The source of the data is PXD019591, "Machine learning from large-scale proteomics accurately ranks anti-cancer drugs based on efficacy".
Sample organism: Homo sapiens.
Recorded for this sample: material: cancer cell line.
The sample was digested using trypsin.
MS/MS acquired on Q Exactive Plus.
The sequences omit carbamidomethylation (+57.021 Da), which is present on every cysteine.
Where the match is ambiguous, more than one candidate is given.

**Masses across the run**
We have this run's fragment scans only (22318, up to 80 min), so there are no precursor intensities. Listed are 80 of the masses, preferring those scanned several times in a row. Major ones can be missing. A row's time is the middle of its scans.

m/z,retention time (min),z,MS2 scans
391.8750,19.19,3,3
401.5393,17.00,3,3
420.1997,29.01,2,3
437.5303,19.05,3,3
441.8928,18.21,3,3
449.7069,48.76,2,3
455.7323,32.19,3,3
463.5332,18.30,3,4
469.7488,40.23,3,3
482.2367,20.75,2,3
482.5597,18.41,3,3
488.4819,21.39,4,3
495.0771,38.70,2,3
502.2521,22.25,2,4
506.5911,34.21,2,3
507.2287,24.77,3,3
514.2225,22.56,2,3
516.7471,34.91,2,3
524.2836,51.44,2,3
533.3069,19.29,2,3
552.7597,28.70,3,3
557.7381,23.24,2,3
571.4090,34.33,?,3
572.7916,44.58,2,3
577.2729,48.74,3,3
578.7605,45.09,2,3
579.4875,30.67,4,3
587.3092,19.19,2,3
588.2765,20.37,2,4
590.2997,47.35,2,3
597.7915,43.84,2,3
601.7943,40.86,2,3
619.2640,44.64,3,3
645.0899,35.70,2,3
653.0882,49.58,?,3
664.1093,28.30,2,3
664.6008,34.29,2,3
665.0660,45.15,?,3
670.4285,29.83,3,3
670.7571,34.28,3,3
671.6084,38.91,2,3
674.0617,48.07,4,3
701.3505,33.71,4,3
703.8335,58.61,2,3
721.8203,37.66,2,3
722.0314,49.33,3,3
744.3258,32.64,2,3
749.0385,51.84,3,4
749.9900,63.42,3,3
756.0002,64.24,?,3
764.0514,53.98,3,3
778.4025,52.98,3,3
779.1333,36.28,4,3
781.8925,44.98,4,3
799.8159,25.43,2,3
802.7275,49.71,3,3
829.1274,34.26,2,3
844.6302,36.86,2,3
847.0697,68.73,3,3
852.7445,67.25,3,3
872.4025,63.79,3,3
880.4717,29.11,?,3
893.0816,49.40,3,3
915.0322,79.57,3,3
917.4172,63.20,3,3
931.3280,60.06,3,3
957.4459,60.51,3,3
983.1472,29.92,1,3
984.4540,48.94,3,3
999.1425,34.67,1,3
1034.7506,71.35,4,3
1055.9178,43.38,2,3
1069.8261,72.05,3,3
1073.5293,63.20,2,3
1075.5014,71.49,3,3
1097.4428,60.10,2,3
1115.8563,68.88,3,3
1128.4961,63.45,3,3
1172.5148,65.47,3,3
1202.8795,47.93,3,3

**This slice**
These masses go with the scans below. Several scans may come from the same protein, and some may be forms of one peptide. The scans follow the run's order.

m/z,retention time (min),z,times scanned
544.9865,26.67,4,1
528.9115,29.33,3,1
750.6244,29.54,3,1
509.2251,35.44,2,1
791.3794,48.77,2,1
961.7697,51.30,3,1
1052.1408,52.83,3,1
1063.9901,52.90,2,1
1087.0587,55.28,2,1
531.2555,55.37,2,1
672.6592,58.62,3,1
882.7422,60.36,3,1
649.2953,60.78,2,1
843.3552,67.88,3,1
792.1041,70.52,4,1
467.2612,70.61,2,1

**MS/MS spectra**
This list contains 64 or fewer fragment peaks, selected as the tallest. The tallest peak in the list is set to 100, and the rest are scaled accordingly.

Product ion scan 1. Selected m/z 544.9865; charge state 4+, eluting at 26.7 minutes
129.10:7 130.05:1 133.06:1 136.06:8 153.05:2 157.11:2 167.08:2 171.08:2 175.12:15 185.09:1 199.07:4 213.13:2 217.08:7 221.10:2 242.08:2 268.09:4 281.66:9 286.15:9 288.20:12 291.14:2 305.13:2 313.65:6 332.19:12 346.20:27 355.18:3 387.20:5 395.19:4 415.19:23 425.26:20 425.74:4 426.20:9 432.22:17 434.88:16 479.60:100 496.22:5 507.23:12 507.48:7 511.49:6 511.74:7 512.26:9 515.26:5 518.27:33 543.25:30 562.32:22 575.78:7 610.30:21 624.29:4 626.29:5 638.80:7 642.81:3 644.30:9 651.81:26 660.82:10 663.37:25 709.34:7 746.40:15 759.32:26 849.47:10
Candidate peptides:
1) REEQTDTS[Phospho]DGESVTHHIR (prob. 90%)
2) REEQTDT[Phospho]SDGESVTHHIR (prob. 5%)
The doubt is over which residue is modified.
Protein: Guanine nucleotide-binding protein-like 1 (GNL1, P36915)
Interpreted peaks for the leading candidate:
| m/z | ion |
|---|---|
| 157.11 | y1-H2O |
| 175.12 | y1 |
| 199.07 | internal TD-H2O |
| 213.13 | y3^2+ |
| 217.08 | internal TD |
| 281.66 | y4^2+ |
| 286.15 | b2 |
| 288.20 | y2 |
| 313.65 | b5-H2O^2+ |
| 332.19 | y5^2+ |
| 387.20 | a3 |
| 415.19 | b3 |
| 515.26 | a4 |
| 518.27 | y9^2+ |
| 543.25 | b4 |
| 562.32 | y4 |
| 575.78 | y10^2+ |
| 610.30 | y11-H3PO4^2+ |
| 626.29 | b5-H2O |
| 644.30 | b5 |
| 660.82 | y12-H3PO4^2+ |
| 663.37 | y5 |
| 759.32 | b6 |
| 849.47 | y7 |

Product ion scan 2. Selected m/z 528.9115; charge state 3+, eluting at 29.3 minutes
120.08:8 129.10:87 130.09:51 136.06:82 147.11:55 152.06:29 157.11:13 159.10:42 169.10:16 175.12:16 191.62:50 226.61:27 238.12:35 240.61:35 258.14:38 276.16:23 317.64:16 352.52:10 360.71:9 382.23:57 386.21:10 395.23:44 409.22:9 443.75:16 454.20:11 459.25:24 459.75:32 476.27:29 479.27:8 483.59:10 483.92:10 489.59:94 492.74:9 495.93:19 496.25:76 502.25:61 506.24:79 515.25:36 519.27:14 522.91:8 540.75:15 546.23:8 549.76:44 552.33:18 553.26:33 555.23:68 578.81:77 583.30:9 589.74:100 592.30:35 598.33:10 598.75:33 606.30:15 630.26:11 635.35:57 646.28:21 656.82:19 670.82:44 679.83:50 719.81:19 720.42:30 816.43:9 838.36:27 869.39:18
Candidate peptides:
1) RRS[Phospho]PGLCSDSLEK (prob. 99%)
Protein: Zinc finger protein 318 (ZNF318, Q5VUA4)
Interpreted peaks:
| m/z | ion |
|---|---|
| 129.10 | y1-H2O |
| 130.09 | y1-NH3 |
| 147.11 | y1 |
| 157.11 | b2^2+ |
| 191.62 | b3-H3PO4^2+ |
| 240.61 | b3^2+ |
| 258.14 | y2-H2O |
| 276.16 | y2 |
| 317.64 | b5^2+ |
| 382.23 | b3-H3PO4 |
| 454.20 | b7^2+ |
| 476.27 | y4 |
| 496.25 | prec-H3PO4^3+ |
| 506.24 | b9-H3PO4^2+ |
| 522.91 | prec-H2O^3+ |
| 546.23 | b9-H2O^2+ |
| 549.76 | b10-H3PO4^2+ |
| 553.26 | y10^2+ |
| 555.23 | b9^2+ |
| 589.74 | b10-H2O^2+ |
| 598.75 | b10^2+ |
| 606.30 | b11-H3PO4^2+ |
| 630.26 | internal PGLCSD |
| 646.28 | b11-H2O^2+ |
| 670.82 | b12-H3PO4^2+ |
| 719.81 | b12^2+ |
| 838.36 | y7 |

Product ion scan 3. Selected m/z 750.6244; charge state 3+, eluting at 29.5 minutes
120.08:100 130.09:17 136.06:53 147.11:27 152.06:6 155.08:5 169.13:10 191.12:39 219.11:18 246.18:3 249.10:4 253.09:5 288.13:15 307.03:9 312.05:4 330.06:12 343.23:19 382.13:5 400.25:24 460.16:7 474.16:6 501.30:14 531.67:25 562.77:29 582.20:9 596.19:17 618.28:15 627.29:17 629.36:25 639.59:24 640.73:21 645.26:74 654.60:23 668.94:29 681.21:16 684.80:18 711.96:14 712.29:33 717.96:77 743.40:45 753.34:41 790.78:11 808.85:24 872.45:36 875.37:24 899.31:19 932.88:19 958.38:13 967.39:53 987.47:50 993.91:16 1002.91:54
Candidate peptides:
1) FAS[Phospho]DDEHDEHDENGATGPVK (prob. 99%)
Protein: Lupus La protein (SSB, P05455)
Interpreted peaks:
| m/z | ion |
|---|---|
| 120.08 | immonium F |
| 130.09 | y1-NH3 |
| 147.11 | y1 |
| 155.08 | internal GP |
| 191.12 | a2 |
| 219.11 | b2 |
| 246.18 | y2 |
| 253.09 | internal HD |
| 288.13 | b3-H3PO4 |
| 343.23 | y3 |
| 382.13 | internal DEH |
| 400.25 | y4 |
| 501.30 | y5 |
| 562.77 | y11^2+ |
| 618.28 | y12-H2O^2+ |
| 627.29 | y12^2+ |
| 629.36 | y7 |
| 640.73 | b11-H3PO4^2+ |
| 684.80 | y13^2+ |
| 717.96 | prec-H3PO4^3+ |
| 743.40 | y8 |
| 753.34 | y14^2+ |
| 790.78 | b14-H3PO4^2+ |
| 808.85 | y15-H2O^2+ |
| 872.45 | y9 |
| 875.37 | y16^2+ |
| 899.31 | b8-H3PO4 |
| 932.88 | y17^2+ |
| 967.39 | y18-H3PO4^2+ |
| 987.47 | y10 |
| 1002.91 | y19-H3PO4^2+ |

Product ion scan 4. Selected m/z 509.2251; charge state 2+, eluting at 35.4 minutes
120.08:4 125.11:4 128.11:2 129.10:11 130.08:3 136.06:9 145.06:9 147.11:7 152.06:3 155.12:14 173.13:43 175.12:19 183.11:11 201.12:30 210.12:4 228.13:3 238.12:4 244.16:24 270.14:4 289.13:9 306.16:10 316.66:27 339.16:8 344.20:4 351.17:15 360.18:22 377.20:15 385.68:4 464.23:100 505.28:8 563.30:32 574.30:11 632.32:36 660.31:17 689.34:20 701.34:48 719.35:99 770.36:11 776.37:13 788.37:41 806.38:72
Candidate peptides:
1) LSSS[Phospho]VSAMR (prob. 98%)
Protein: CLIP-associating protein 2 (CLASP2, O75122)
Interpreted peaks:
| m/z | ion |
|---|---|
| 173.13 | a2 |
| 175.12 | y1 |
| 183.11 | b2-H2O |
| 201.12 | b2 |
| 270.14 | b3-H2O |
| 289.13 | y2-NH3 |
| 306.16 | y2 |
| 316.66 | y6-H3PO4^2+ |
| 360.18 | y7-H3PO4^2+ |
| 377.20 | y3 |
| 464.23 | y4 |
| 563.30 | y5 |
| 632.32 | y6-H3PO4 |
| 719.35 | y7-H3PO4 |
| 806.38 | y8-H3PO4 |

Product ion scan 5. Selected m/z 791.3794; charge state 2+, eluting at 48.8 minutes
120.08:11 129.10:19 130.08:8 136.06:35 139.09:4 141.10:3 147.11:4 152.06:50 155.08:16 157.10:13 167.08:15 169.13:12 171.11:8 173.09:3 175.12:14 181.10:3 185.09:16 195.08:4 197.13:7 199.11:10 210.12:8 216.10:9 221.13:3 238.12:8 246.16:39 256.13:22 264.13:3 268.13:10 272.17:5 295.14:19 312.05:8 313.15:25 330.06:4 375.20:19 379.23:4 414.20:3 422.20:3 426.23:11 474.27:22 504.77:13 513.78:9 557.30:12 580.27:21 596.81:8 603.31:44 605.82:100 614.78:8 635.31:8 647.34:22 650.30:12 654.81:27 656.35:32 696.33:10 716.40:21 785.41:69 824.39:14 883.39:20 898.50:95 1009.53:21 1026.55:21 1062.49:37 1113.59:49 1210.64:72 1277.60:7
Candidate peptides:
1) ATTPSQLS[Phospho]IEVEAR (prob. 99%)
Protein: NHS-like protein 2 (NHSL2, Q5HYW2)
Interpreted peaks:
| m/z | ion |
|---|---|
| 155.08 | b2-H2O |
| 157.10 | internal PS-CO |
| 167.08 | internal PS-H2O |
| 171.11 | internal TP-CO |
| 173.09 | b2 |
| 175.12 | y1 |
| 181.10 | internal TP-H2O |
| 185.09 | internal PS |
| 199.11 | internal TP |
| 216.10 | internal SQ |
| 246.16 | y2 |
| 256.13 | b3-H2O |
| 295.14 | internal PSQ-H2O |
| 313.15 | internal PSQ |
| 375.20 | y3 |
| 414.20 | internal TPSQ |
| 426.23 | internal PSQL |
| 474.27 | y4 |
| 513.78 | y9-H3PO4^2+ |
| 557.30 | y10-H3PO4^2+ |
| 603.31 | y5 |
| 605.82 | y11-H3PO4^2+ |
| 654.81 | y11^2+ |
| 656.35 | y12-H3PO4^2+ |
| 696.33 | y12-H2O^2+ |
| 716.40 | y6 |
| 785.41 | y7-H3PO4 |
| 883.39 | y7 |
| 898.50 | y8-H3PO4 |
| 1026.55 | y9-H3PO4 |
| 1113.59 | y10-H3PO4 |
| 1210.64 | y11-H3PO4 |

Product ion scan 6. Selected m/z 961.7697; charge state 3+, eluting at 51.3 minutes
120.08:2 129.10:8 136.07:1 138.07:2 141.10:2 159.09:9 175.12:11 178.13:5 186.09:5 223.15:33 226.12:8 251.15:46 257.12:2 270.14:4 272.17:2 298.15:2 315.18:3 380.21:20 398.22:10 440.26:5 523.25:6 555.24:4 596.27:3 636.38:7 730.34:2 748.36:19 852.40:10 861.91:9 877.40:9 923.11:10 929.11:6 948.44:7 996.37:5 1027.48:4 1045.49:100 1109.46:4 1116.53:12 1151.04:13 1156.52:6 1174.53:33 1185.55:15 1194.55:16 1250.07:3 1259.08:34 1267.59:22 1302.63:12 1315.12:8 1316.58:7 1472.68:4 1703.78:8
Candidate peptides:
1) HLFSS[Phospho]TENLAAGSWKEPAEGGGLSSDR (prob. 80%)
2) HLFS[Phospho]STENLAAGSWKEPAEGGGLSSDR (prob. 15%)
The doubt is over which residue is modified.
Protein: Rab11 family-interacting protein 1 (RAB11FIP1, Q6WKZ4)
Interpreted peaks for the leading candidate:
| m/z | ion |
|---|---|
| 120.08 | immonium F |
| 159.09 | immonium W |
| 175.12 | y1 |
| 223.15 | a2 |
| 251.15 | b2 |
| 315.18 | internal WK |
| 380.21 | b3-H2O |
| 398.22 | b3 |
| 523.25 | y11^2+ |
| 555.24 | b9^2+ |
| 730.34 | y8-H2O |
| 748.36 | y8 |
| 852.40 | y17^2+ |
| 877.40 | y9 |
| 929.11 | prec-H3PO4^3+ |
| 948.44 | y10 |
| 996.37 | b8 |
| 1027.48 | y11-H2O |
| 1045.49 | y11 |
| 1109.46 | b9 |
| 1116.53 | y22^2+ |
| 1151.04 | y23-H3PO4^2+ |
| 1156.52 | y12-H2O |
| 1174.53 | y12 |
| 1194.55 | y24-H3PO4^2+ |
| 1302.63 | y13 |
| 1703.78 | y17 |

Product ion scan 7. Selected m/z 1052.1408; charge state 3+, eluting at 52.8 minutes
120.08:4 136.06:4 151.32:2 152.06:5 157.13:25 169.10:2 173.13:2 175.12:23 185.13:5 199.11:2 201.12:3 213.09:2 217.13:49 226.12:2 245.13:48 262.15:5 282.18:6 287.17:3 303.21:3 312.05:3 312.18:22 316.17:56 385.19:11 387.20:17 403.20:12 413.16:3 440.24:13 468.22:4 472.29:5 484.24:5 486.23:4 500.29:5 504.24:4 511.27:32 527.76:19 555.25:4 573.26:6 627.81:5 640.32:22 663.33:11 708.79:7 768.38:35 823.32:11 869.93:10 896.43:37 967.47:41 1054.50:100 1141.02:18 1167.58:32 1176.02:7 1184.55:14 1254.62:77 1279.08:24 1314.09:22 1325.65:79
Candidate peptides:
1) ALPFASTSS[Phospho]EGSNSADNIASLSAQQEAQHR (prob. 20%)
2) ALPFASTS[Phospho]SEGSNSADNIASLSAQQEAQHR (prob. 20%)
3) ALPFASTSSEGS[Phospho]NSADNIASLSAQQEAQHR (prob. 15%)
4) ALPFAS[Phospho]TSSEGSNSADNIASLSAQQEAQHR (prob. 15%)
The doubt is over which residue is modified.
Protein: NHS-like protein 2 (NHSL2, Q5HYW2), if the peptide is right
Interpreted peaks for the leading candidate:
| m/z | ion |
|---|---|
| 120.08 | immonium F |
| 157.13 | a2 |
| 173.13 | internal SL-CO |
| 175.12 | y1 |
| 185.13 | b2 |
| 201.12 | internal SL |
| 217.13 | internal PF-CO |
| 245.13 | internal PF |
| 282.18 | b3 |
| 312.18 | y2 |
| 316.17 | internal PFA |
| 403.20 | internal PFAS |
| 440.24 | y3 |
| 472.29 | a5 |
| 484.24 | y8^2+ |
| 500.29 | b5 |
| 511.27 | y4 |
| 527.76 | y9^2+ |
| 627.81 | y11^2+ |
| 640.32 | y5 |
| 663.33 | y12^2+ |
| 768.38 | y6 |
| 869.93 | y16^2+ |
| 896.43 | y7 |
| 967.47 | y8 |
| 1054.50 | y9 |
| 1167.58 | y10 |
| 1254.62 | y11 |
| 1279.08 | y25-H3PO4^2+ |
| 1325.65 | y12 |

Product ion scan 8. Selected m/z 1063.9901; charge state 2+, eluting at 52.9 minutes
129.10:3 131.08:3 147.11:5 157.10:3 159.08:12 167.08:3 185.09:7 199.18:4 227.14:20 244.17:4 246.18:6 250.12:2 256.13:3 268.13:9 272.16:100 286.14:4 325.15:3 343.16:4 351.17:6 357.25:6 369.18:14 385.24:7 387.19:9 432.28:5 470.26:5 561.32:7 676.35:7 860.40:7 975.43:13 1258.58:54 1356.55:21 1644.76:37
Candidate peptides:
1) SAIIPSTTPSVDS[Phospho]DDESVVK (prob. 98%)
Protein: Rab11 family-interacting protein 1 (RAB11FIP1, Q6WKZ4)
Interpreted peaks:
| m/z | ion |
|---|---|
| 129.10 | y1-H2O |
| 131.08 | a2 |
| 147.11 | y1 |
| 157.10 | internal PS-CO |
| 159.08 | b2 |
| 167.08 | internal PS-H2O |
| 185.09 | internal PS |
| 244.17 | a3 |
| 246.18 | y2 |
| 268.13 | internal PST-H2O |
| 272.16 | b3 |
| 286.14 | internal PST |
| 357.25 | a4 |
| 385.24 | b4 |
| 387.19 | internal PSTT |
| 432.28 | y4 |
| 561.32 | y5 |
| 676.35 | y6 |
| 860.40 | y8-H3PO4 |
| 975.43 | y9-H3PO4 |
| 1258.58 | y12-H3PO4 |
| 1356.55 | y12 |
| 1644.76 | y16-H3PO4 |

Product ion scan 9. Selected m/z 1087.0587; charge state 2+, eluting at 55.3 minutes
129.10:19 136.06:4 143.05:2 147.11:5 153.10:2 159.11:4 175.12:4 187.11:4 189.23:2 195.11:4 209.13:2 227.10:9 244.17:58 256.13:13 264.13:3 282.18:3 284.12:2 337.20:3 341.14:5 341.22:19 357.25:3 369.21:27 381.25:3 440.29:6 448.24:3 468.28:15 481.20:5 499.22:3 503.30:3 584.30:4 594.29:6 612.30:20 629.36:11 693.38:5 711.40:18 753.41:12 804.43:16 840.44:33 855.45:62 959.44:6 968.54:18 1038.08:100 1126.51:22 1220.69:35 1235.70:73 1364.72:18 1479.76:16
Candidate peptides:
1) SVS[Phospho]LVKDEPGLLPEGGSALPK (prob. 75%)
2) S[Phospho]VSLVKDEPGLLPEGGSALPK (prob. 20%)
The doubt is over which residue is modified.
Protein: NHS-like protein 2 (NHSL2, Q5HYW2)
Interpreted peaks for the leading candidate:
| m/z | ion |
|---|---|
| 129.10 | y1-H2O |
| 147.11 | y1 |
| 159.11 | a2 |
| 187.11 | b2 |
| 227.10 | internal EP |
| 244.17 | y2 |
| 256.13 | b3-H3PO4 |
| 282.18 | internal ALP |
| 284.12 | internal EPG |
| 341.14 | internal PEGG |
| 357.25 | y3 |
| 369.21 | b4-H3PO4 |
| 381.25 | internal PGLL |
| 468.28 | b5-H3PO4 |
| 499.22 | internal PEGGSA |
| 594.29 | b11-H2O^2+ |
| 629.36 | y7 |
| 711.40 | b7-H3PO4 |
| 804.43 | y16^2+ |
| 840.44 | b8-H3PO4 |
| 855.45 | y9 |
| 968.54 | y10 |
| 1220.69 | b12-H3PO4 |
| 1235.70 | y13 |
| 1364.72 | y14 |
| 1479.76 | y15 |

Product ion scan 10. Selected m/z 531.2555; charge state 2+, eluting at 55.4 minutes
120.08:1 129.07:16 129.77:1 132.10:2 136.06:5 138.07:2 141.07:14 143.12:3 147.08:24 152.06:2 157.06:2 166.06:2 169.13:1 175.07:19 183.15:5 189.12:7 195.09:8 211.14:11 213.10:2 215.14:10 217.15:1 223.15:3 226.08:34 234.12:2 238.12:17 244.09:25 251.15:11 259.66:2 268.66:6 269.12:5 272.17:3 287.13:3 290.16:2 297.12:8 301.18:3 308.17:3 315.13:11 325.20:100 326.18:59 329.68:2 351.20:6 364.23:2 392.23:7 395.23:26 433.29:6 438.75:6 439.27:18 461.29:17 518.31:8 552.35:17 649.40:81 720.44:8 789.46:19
Candidate peptides:
1) SSS[Phospho]APLIHGL (prob. 99%)
Protein: PABIR family member 2 (PABIR2, Q7Z309)
Interpreted peaks:
| m/z | ion |
|---|---|
| 132.10 | y1 |
| 147.08 | a2 |
| 157.06 | b2-H2O |
| 175.07 | b2 |
| 183.15 | internal PL-CO |
| 189.12 | y2 |
| 195.09 | internal HG |
| 211.14 | internal PL |
| 223.15 | internal IH-CO |
| 244.09 | b3-H3PO4 |
| 251.15 | internal IH |
| 308.17 | y3-H2O |
| 315.13 | b4-H3PO4 |
| 325.20 | y6^2+ |
| 326.18 | y3 |
| 364.23 | internal LIH |
| 395.23 | y8-H3PO4^2+ |
| 438.75 | y9-H3PO4^2+ |
| 439.27 | y4 |
| 461.29 | internal PLIH |
| 518.31 | internal PLIHG |
| 552.35 | y5 |
| 649.40 | y6 |
| 720.44 | y7 |
| 789.46 | y8-H3PO4 |

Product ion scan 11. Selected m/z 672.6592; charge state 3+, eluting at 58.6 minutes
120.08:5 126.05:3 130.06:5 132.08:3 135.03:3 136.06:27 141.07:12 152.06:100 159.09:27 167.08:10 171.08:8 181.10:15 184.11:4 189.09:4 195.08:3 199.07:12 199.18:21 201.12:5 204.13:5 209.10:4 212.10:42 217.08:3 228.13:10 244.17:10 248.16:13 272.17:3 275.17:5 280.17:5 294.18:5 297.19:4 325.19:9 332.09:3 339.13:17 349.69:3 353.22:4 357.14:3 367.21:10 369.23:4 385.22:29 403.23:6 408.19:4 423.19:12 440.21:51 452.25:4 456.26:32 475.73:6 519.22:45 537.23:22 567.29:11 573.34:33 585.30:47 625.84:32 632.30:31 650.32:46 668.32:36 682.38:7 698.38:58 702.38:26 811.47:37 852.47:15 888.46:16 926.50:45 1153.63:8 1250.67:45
Candidate peptides:
1) ESAS[Phospho]PTIPNLDLLEAHTK (prob. 95%)
Protein: Lysine-specific demethylase PHF2 (PHF2, O75151)
Interpreted peaks:
| m/z | ion |
|---|---|
| 184.11 | y3-H2O^2+ |
| 189.09 | a2 |
| 199.07 | b2-H2O |
| 217.08 | b2 |
| 248.16 | y2 |
| 325.19 | internal IPN |
| 349.69 | y6^2+ |
| 357.14 | b4-H3PO4 |
| 367.21 | y3-H2O |
| 385.22 | y3 |
| 440.21 | internal PNLD |
| 456.26 | y4 |
| 567.29 | y5-H2O |
| 585.30 | y5 |
| 625.84 | y11^2+ |
| 668.32 | b7-H3PO4 |
| 682.38 | y12^2+ |
| 698.38 | y6 |
| 811.47 | y7 |
| 926.50 | y8 |
| 1153.63 | y10 |
| 1250.67 | y11 |

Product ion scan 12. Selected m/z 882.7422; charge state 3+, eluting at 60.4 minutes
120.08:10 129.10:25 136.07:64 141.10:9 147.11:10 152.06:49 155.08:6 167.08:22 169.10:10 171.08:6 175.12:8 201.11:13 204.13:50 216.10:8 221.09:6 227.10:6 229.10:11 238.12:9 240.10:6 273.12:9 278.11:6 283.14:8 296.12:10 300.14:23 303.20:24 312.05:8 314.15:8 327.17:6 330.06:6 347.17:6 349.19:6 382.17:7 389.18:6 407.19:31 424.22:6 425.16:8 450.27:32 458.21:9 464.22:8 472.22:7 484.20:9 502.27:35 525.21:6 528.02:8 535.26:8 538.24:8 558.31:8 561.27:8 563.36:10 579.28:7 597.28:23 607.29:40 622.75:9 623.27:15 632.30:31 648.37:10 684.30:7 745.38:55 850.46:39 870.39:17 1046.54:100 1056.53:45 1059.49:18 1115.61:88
Candidate peptides:
1) YGGPPPDSVYSGQQPS[Phospho]VGTEIFVGK (prob. 99%)
Protein: Heterogeneous nuclear ribonucleoprotein Q (SYNCRIP, O60506)
Interpreted peaks:
| m/z | ion |
|---|---|
| 120.08 | immonium F |
| 129.10 | y1-H2O |
| 147.11 | y1 |
| 204.13 | y2 |
| 221.09 | b2 |
| 273.12 | internal SGQ |
| 278.11 | b3 |
| 303.20 | y3 |
| 314.15 | internal GQQ |
| 349.19 | internal GPPP |
| 407.19 | internal PPPD |
| 450.27 | y4 |
| 472.22 | b5 |
| 558.31 | y11-H3PO4^2+ |
| 563.36 | y5 |
| 607.29 | y11^2+ |
| 684.30 | b7 |
| 850.46 | y8 |
| 870.39 | b9 |
| 1115.61 | y11-H3PO4 |

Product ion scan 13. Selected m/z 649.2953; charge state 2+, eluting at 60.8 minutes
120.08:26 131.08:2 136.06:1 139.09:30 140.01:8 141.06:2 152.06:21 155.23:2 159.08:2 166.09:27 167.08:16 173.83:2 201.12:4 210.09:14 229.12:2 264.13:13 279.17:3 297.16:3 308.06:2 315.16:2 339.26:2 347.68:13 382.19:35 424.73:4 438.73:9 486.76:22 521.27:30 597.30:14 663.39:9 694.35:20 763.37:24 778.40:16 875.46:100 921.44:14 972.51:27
Candidate peptides:
1) ASS[Phospho]PPDRIDIF (prob. 98%)
Protein: Arginine and glutamate-rich protein 1 (ARGLU1, Q9NWB6)
Interpreted peaks:
| m/z | ion |
|---|---|
| 120.08 | immonium F |
| 131.08 | a2 |
| 141.06 | b2-H2O |
| 159.08 | b2 |
| 166.09 | y1 |
| 201.12 | internal ID-CO |
| 229.12 | internal ID |
| 279.17 | y2 |
| 308.06 | b3-H2O |
| 486.76 | y8^2+ |
| 521.27 | y9-H3PO4^2+ |
| 597.30 | internal PDRID |
| 663.39 | y5 |
| 694.35 | internal PPDRID |
| 778.40 | y6 |
| 875.46 | y7 |
| 921.44 | b9-H3PO4 |
| 972.51 | y8 |

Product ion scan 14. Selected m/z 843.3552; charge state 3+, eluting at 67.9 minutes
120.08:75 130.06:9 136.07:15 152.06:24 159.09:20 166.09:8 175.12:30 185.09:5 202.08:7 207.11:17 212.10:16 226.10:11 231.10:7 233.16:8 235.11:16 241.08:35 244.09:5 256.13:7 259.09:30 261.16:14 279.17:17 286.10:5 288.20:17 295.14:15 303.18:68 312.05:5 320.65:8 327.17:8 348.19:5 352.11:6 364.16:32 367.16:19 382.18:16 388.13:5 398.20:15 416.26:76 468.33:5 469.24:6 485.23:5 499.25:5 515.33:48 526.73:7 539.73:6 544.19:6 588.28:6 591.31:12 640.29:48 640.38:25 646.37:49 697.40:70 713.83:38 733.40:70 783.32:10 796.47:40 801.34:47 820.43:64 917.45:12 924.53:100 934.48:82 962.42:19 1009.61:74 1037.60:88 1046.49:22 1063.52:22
Candidate peptides:
1) FSFLAS[Phospho]DTEEEEENSSMVLGAR (prob. 70%)
2) FSFLASDT[Phospho]EEEEENSSMVLGAR (prob. 30%)
The doubt is over which residue is modified.
Protein: Histone-lysine N-methyltransferase SETD1A (SETD1A, O15047)
Interpreted peaks for the leading candidate:
| m/z | ion |
|---|---|
| 120.08 | immonium F |
| 175.12 | y1 |
| 202.08 | internal NS |
| 207.11 | a2 |
| 231.10 | internal TE |
| 233.16 | internal FL-CO |
| 235.11 | b2 |
| 241.08 | internal EE-H2O |
| 244.09 | internal EN |
| 259.09 | internal EE |
| 261.16 | internal FL |
| 303.18 | y3 |
| 348.19 | internal SFL |
| 364.16 | b3-H2O |
| 382.18 | b3 |
| 388.13 | internal EEE |
| 416.26 | y4 |
| 515.33 | y5 |
| 646.37 | y6 |
| 733.40 | y7 |
| 820.43 | y8 |
| 917.45 | y9-NH3 |
| 934.48 | y9 |
| 1046.49 | y10-NH3 |
| 1063.52 | y10 |

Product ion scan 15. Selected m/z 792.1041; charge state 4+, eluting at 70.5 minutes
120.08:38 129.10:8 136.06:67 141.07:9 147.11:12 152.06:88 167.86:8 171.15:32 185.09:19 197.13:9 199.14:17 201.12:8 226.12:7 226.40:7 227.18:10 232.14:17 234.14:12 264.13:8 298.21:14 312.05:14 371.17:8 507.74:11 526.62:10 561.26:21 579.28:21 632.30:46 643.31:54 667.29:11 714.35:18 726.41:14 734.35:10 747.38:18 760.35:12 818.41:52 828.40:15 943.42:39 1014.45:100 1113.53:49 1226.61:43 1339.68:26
Candidate peptides:
1) TT[Phospho]PPEAAQNGQS[Phospho]PMAALILVADNAGGSHASK selected as M+1 (prob. 70%)
2) T[Phospho]TPPEAAQNGQS[Phospho]PMAALILVADNAGGSHASK selected as M+1 (prob. 10%)
3) T[Phospho]T[Phospho]PPEAAQN[Deamidated]GQSPMAALILVADNAGGSHASK (prob. 5%)
Protein: Interferon regulatory factor 2-binding protein 2 (IRF2BP2, Q7Z5L9)
Interpreted peaks for the leading candidate:
| m/z | ion |
|---|---|
| 129.10 | y1-H2O |
| 147.11 | y1 |
| 185.09 | b2-H3PO4 |
| 227.18 | internal LI |
| 234.14 | y2 |
| 298.21 | internal ALI |
| 371.17 | internal PMAA |
| 507.74 | y11^2+ |
| 579.28 | b6-H3PO4 |
| 643.31 | y7 |
| 714.35 | y8 |
| 828.40 | y9 |
| 943.42 | y10 |
| 1014.45 | y11 |
| 1113.53 | y12 |
| 1226.61 | y13 |
| 1339.68 | y14 |

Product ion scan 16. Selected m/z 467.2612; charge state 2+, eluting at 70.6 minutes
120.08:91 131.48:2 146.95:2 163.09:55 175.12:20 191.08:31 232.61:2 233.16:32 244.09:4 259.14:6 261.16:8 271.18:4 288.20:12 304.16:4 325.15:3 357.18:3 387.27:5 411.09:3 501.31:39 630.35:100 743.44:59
Candidate peptides:
1) [Carbamyl]-FLNVIER (prob. 85%)
Protein: Lysine-specific demethylase 4B (KDM4B, O94953)
Interpreted peaks:
| m/z | ion |
|---|---|
| 120.08 | immonium F |
| 163.09 | a1 |
| 175.12 | y1 |
| 191.08 | b1 |
| 304.16 | b2 |
| 630.35 | b5 |
| 743.44 | y6 |

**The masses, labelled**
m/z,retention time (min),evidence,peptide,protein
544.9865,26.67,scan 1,REEQTDTS[Phospho]DGESVTHHIR (site uncertain),GNL1
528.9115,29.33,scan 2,RRS[Phospho]PGLCSDSLEK,ZNF318
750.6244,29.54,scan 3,FAS[Phospho]DDEHDEHDENGATGPVK,SSB
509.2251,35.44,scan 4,LSSS[Phospho]VSAMR,CLASP2
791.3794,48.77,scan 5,ATTPSQLS[Phospho]IEVEAR,NHSL2
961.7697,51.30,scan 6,HLFSS[Phospho]TENLAAGSWKEPAEGGGLSSDR (site uncertain),RAB11FIP1
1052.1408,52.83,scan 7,ALPFASTSS[Phospho]EGSNSADNIASLSAQQEAQHR (only a guess),"NHSL2, if the peptide is right"
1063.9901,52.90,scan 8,SAIIPSTTPSVDS[Phospho]DDESVVK,RAB11FIP1
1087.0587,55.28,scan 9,SVS[Phospho]LVKDEPGLLPEGGSALPK (site uncertain),NHSL2
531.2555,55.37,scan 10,SSS[Phospho]APLIHGL,PABIR2
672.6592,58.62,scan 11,ESAS[Phospho]PTIPNLDLLEAHTK,PHF2
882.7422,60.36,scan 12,YGGPPPDSVYSGQQPS[Phospho]VGTEIFVGK,SYNCRIP
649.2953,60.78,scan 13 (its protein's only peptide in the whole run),ASS[Phospho]PPDRIDIF,ARGLU1 (rests on one peptide)
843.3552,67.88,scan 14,FSFLAS[Phospho]DTEEEEENSSMVLGAR (site uncertain),SETD1A
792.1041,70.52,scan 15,TT[Phospho]PPEAAQNGQS[Phospho]PMAALILVADNAGGSHASK selected as M+1 (modification uncertain),IRF2BP2
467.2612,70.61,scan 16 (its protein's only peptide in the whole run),[Carbamyl]-FLNVIER,KDM4B (rests on one peptide)

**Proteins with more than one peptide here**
- Scans 5 and 9: 2 peptides of NHS-like protein 2 (NHSL2, Q5HYW2). These scans cover residues 574-594 and 684-697 of its 1225 residues. Scan 7 may belong here too.
- Scans 6 and 8: 2 peptides of Rab11 family-interacting protein 1 (RAB11FIP1, Q6WKZ4). These scans cover residues 190-209 and 353-379 of its 1283 residues.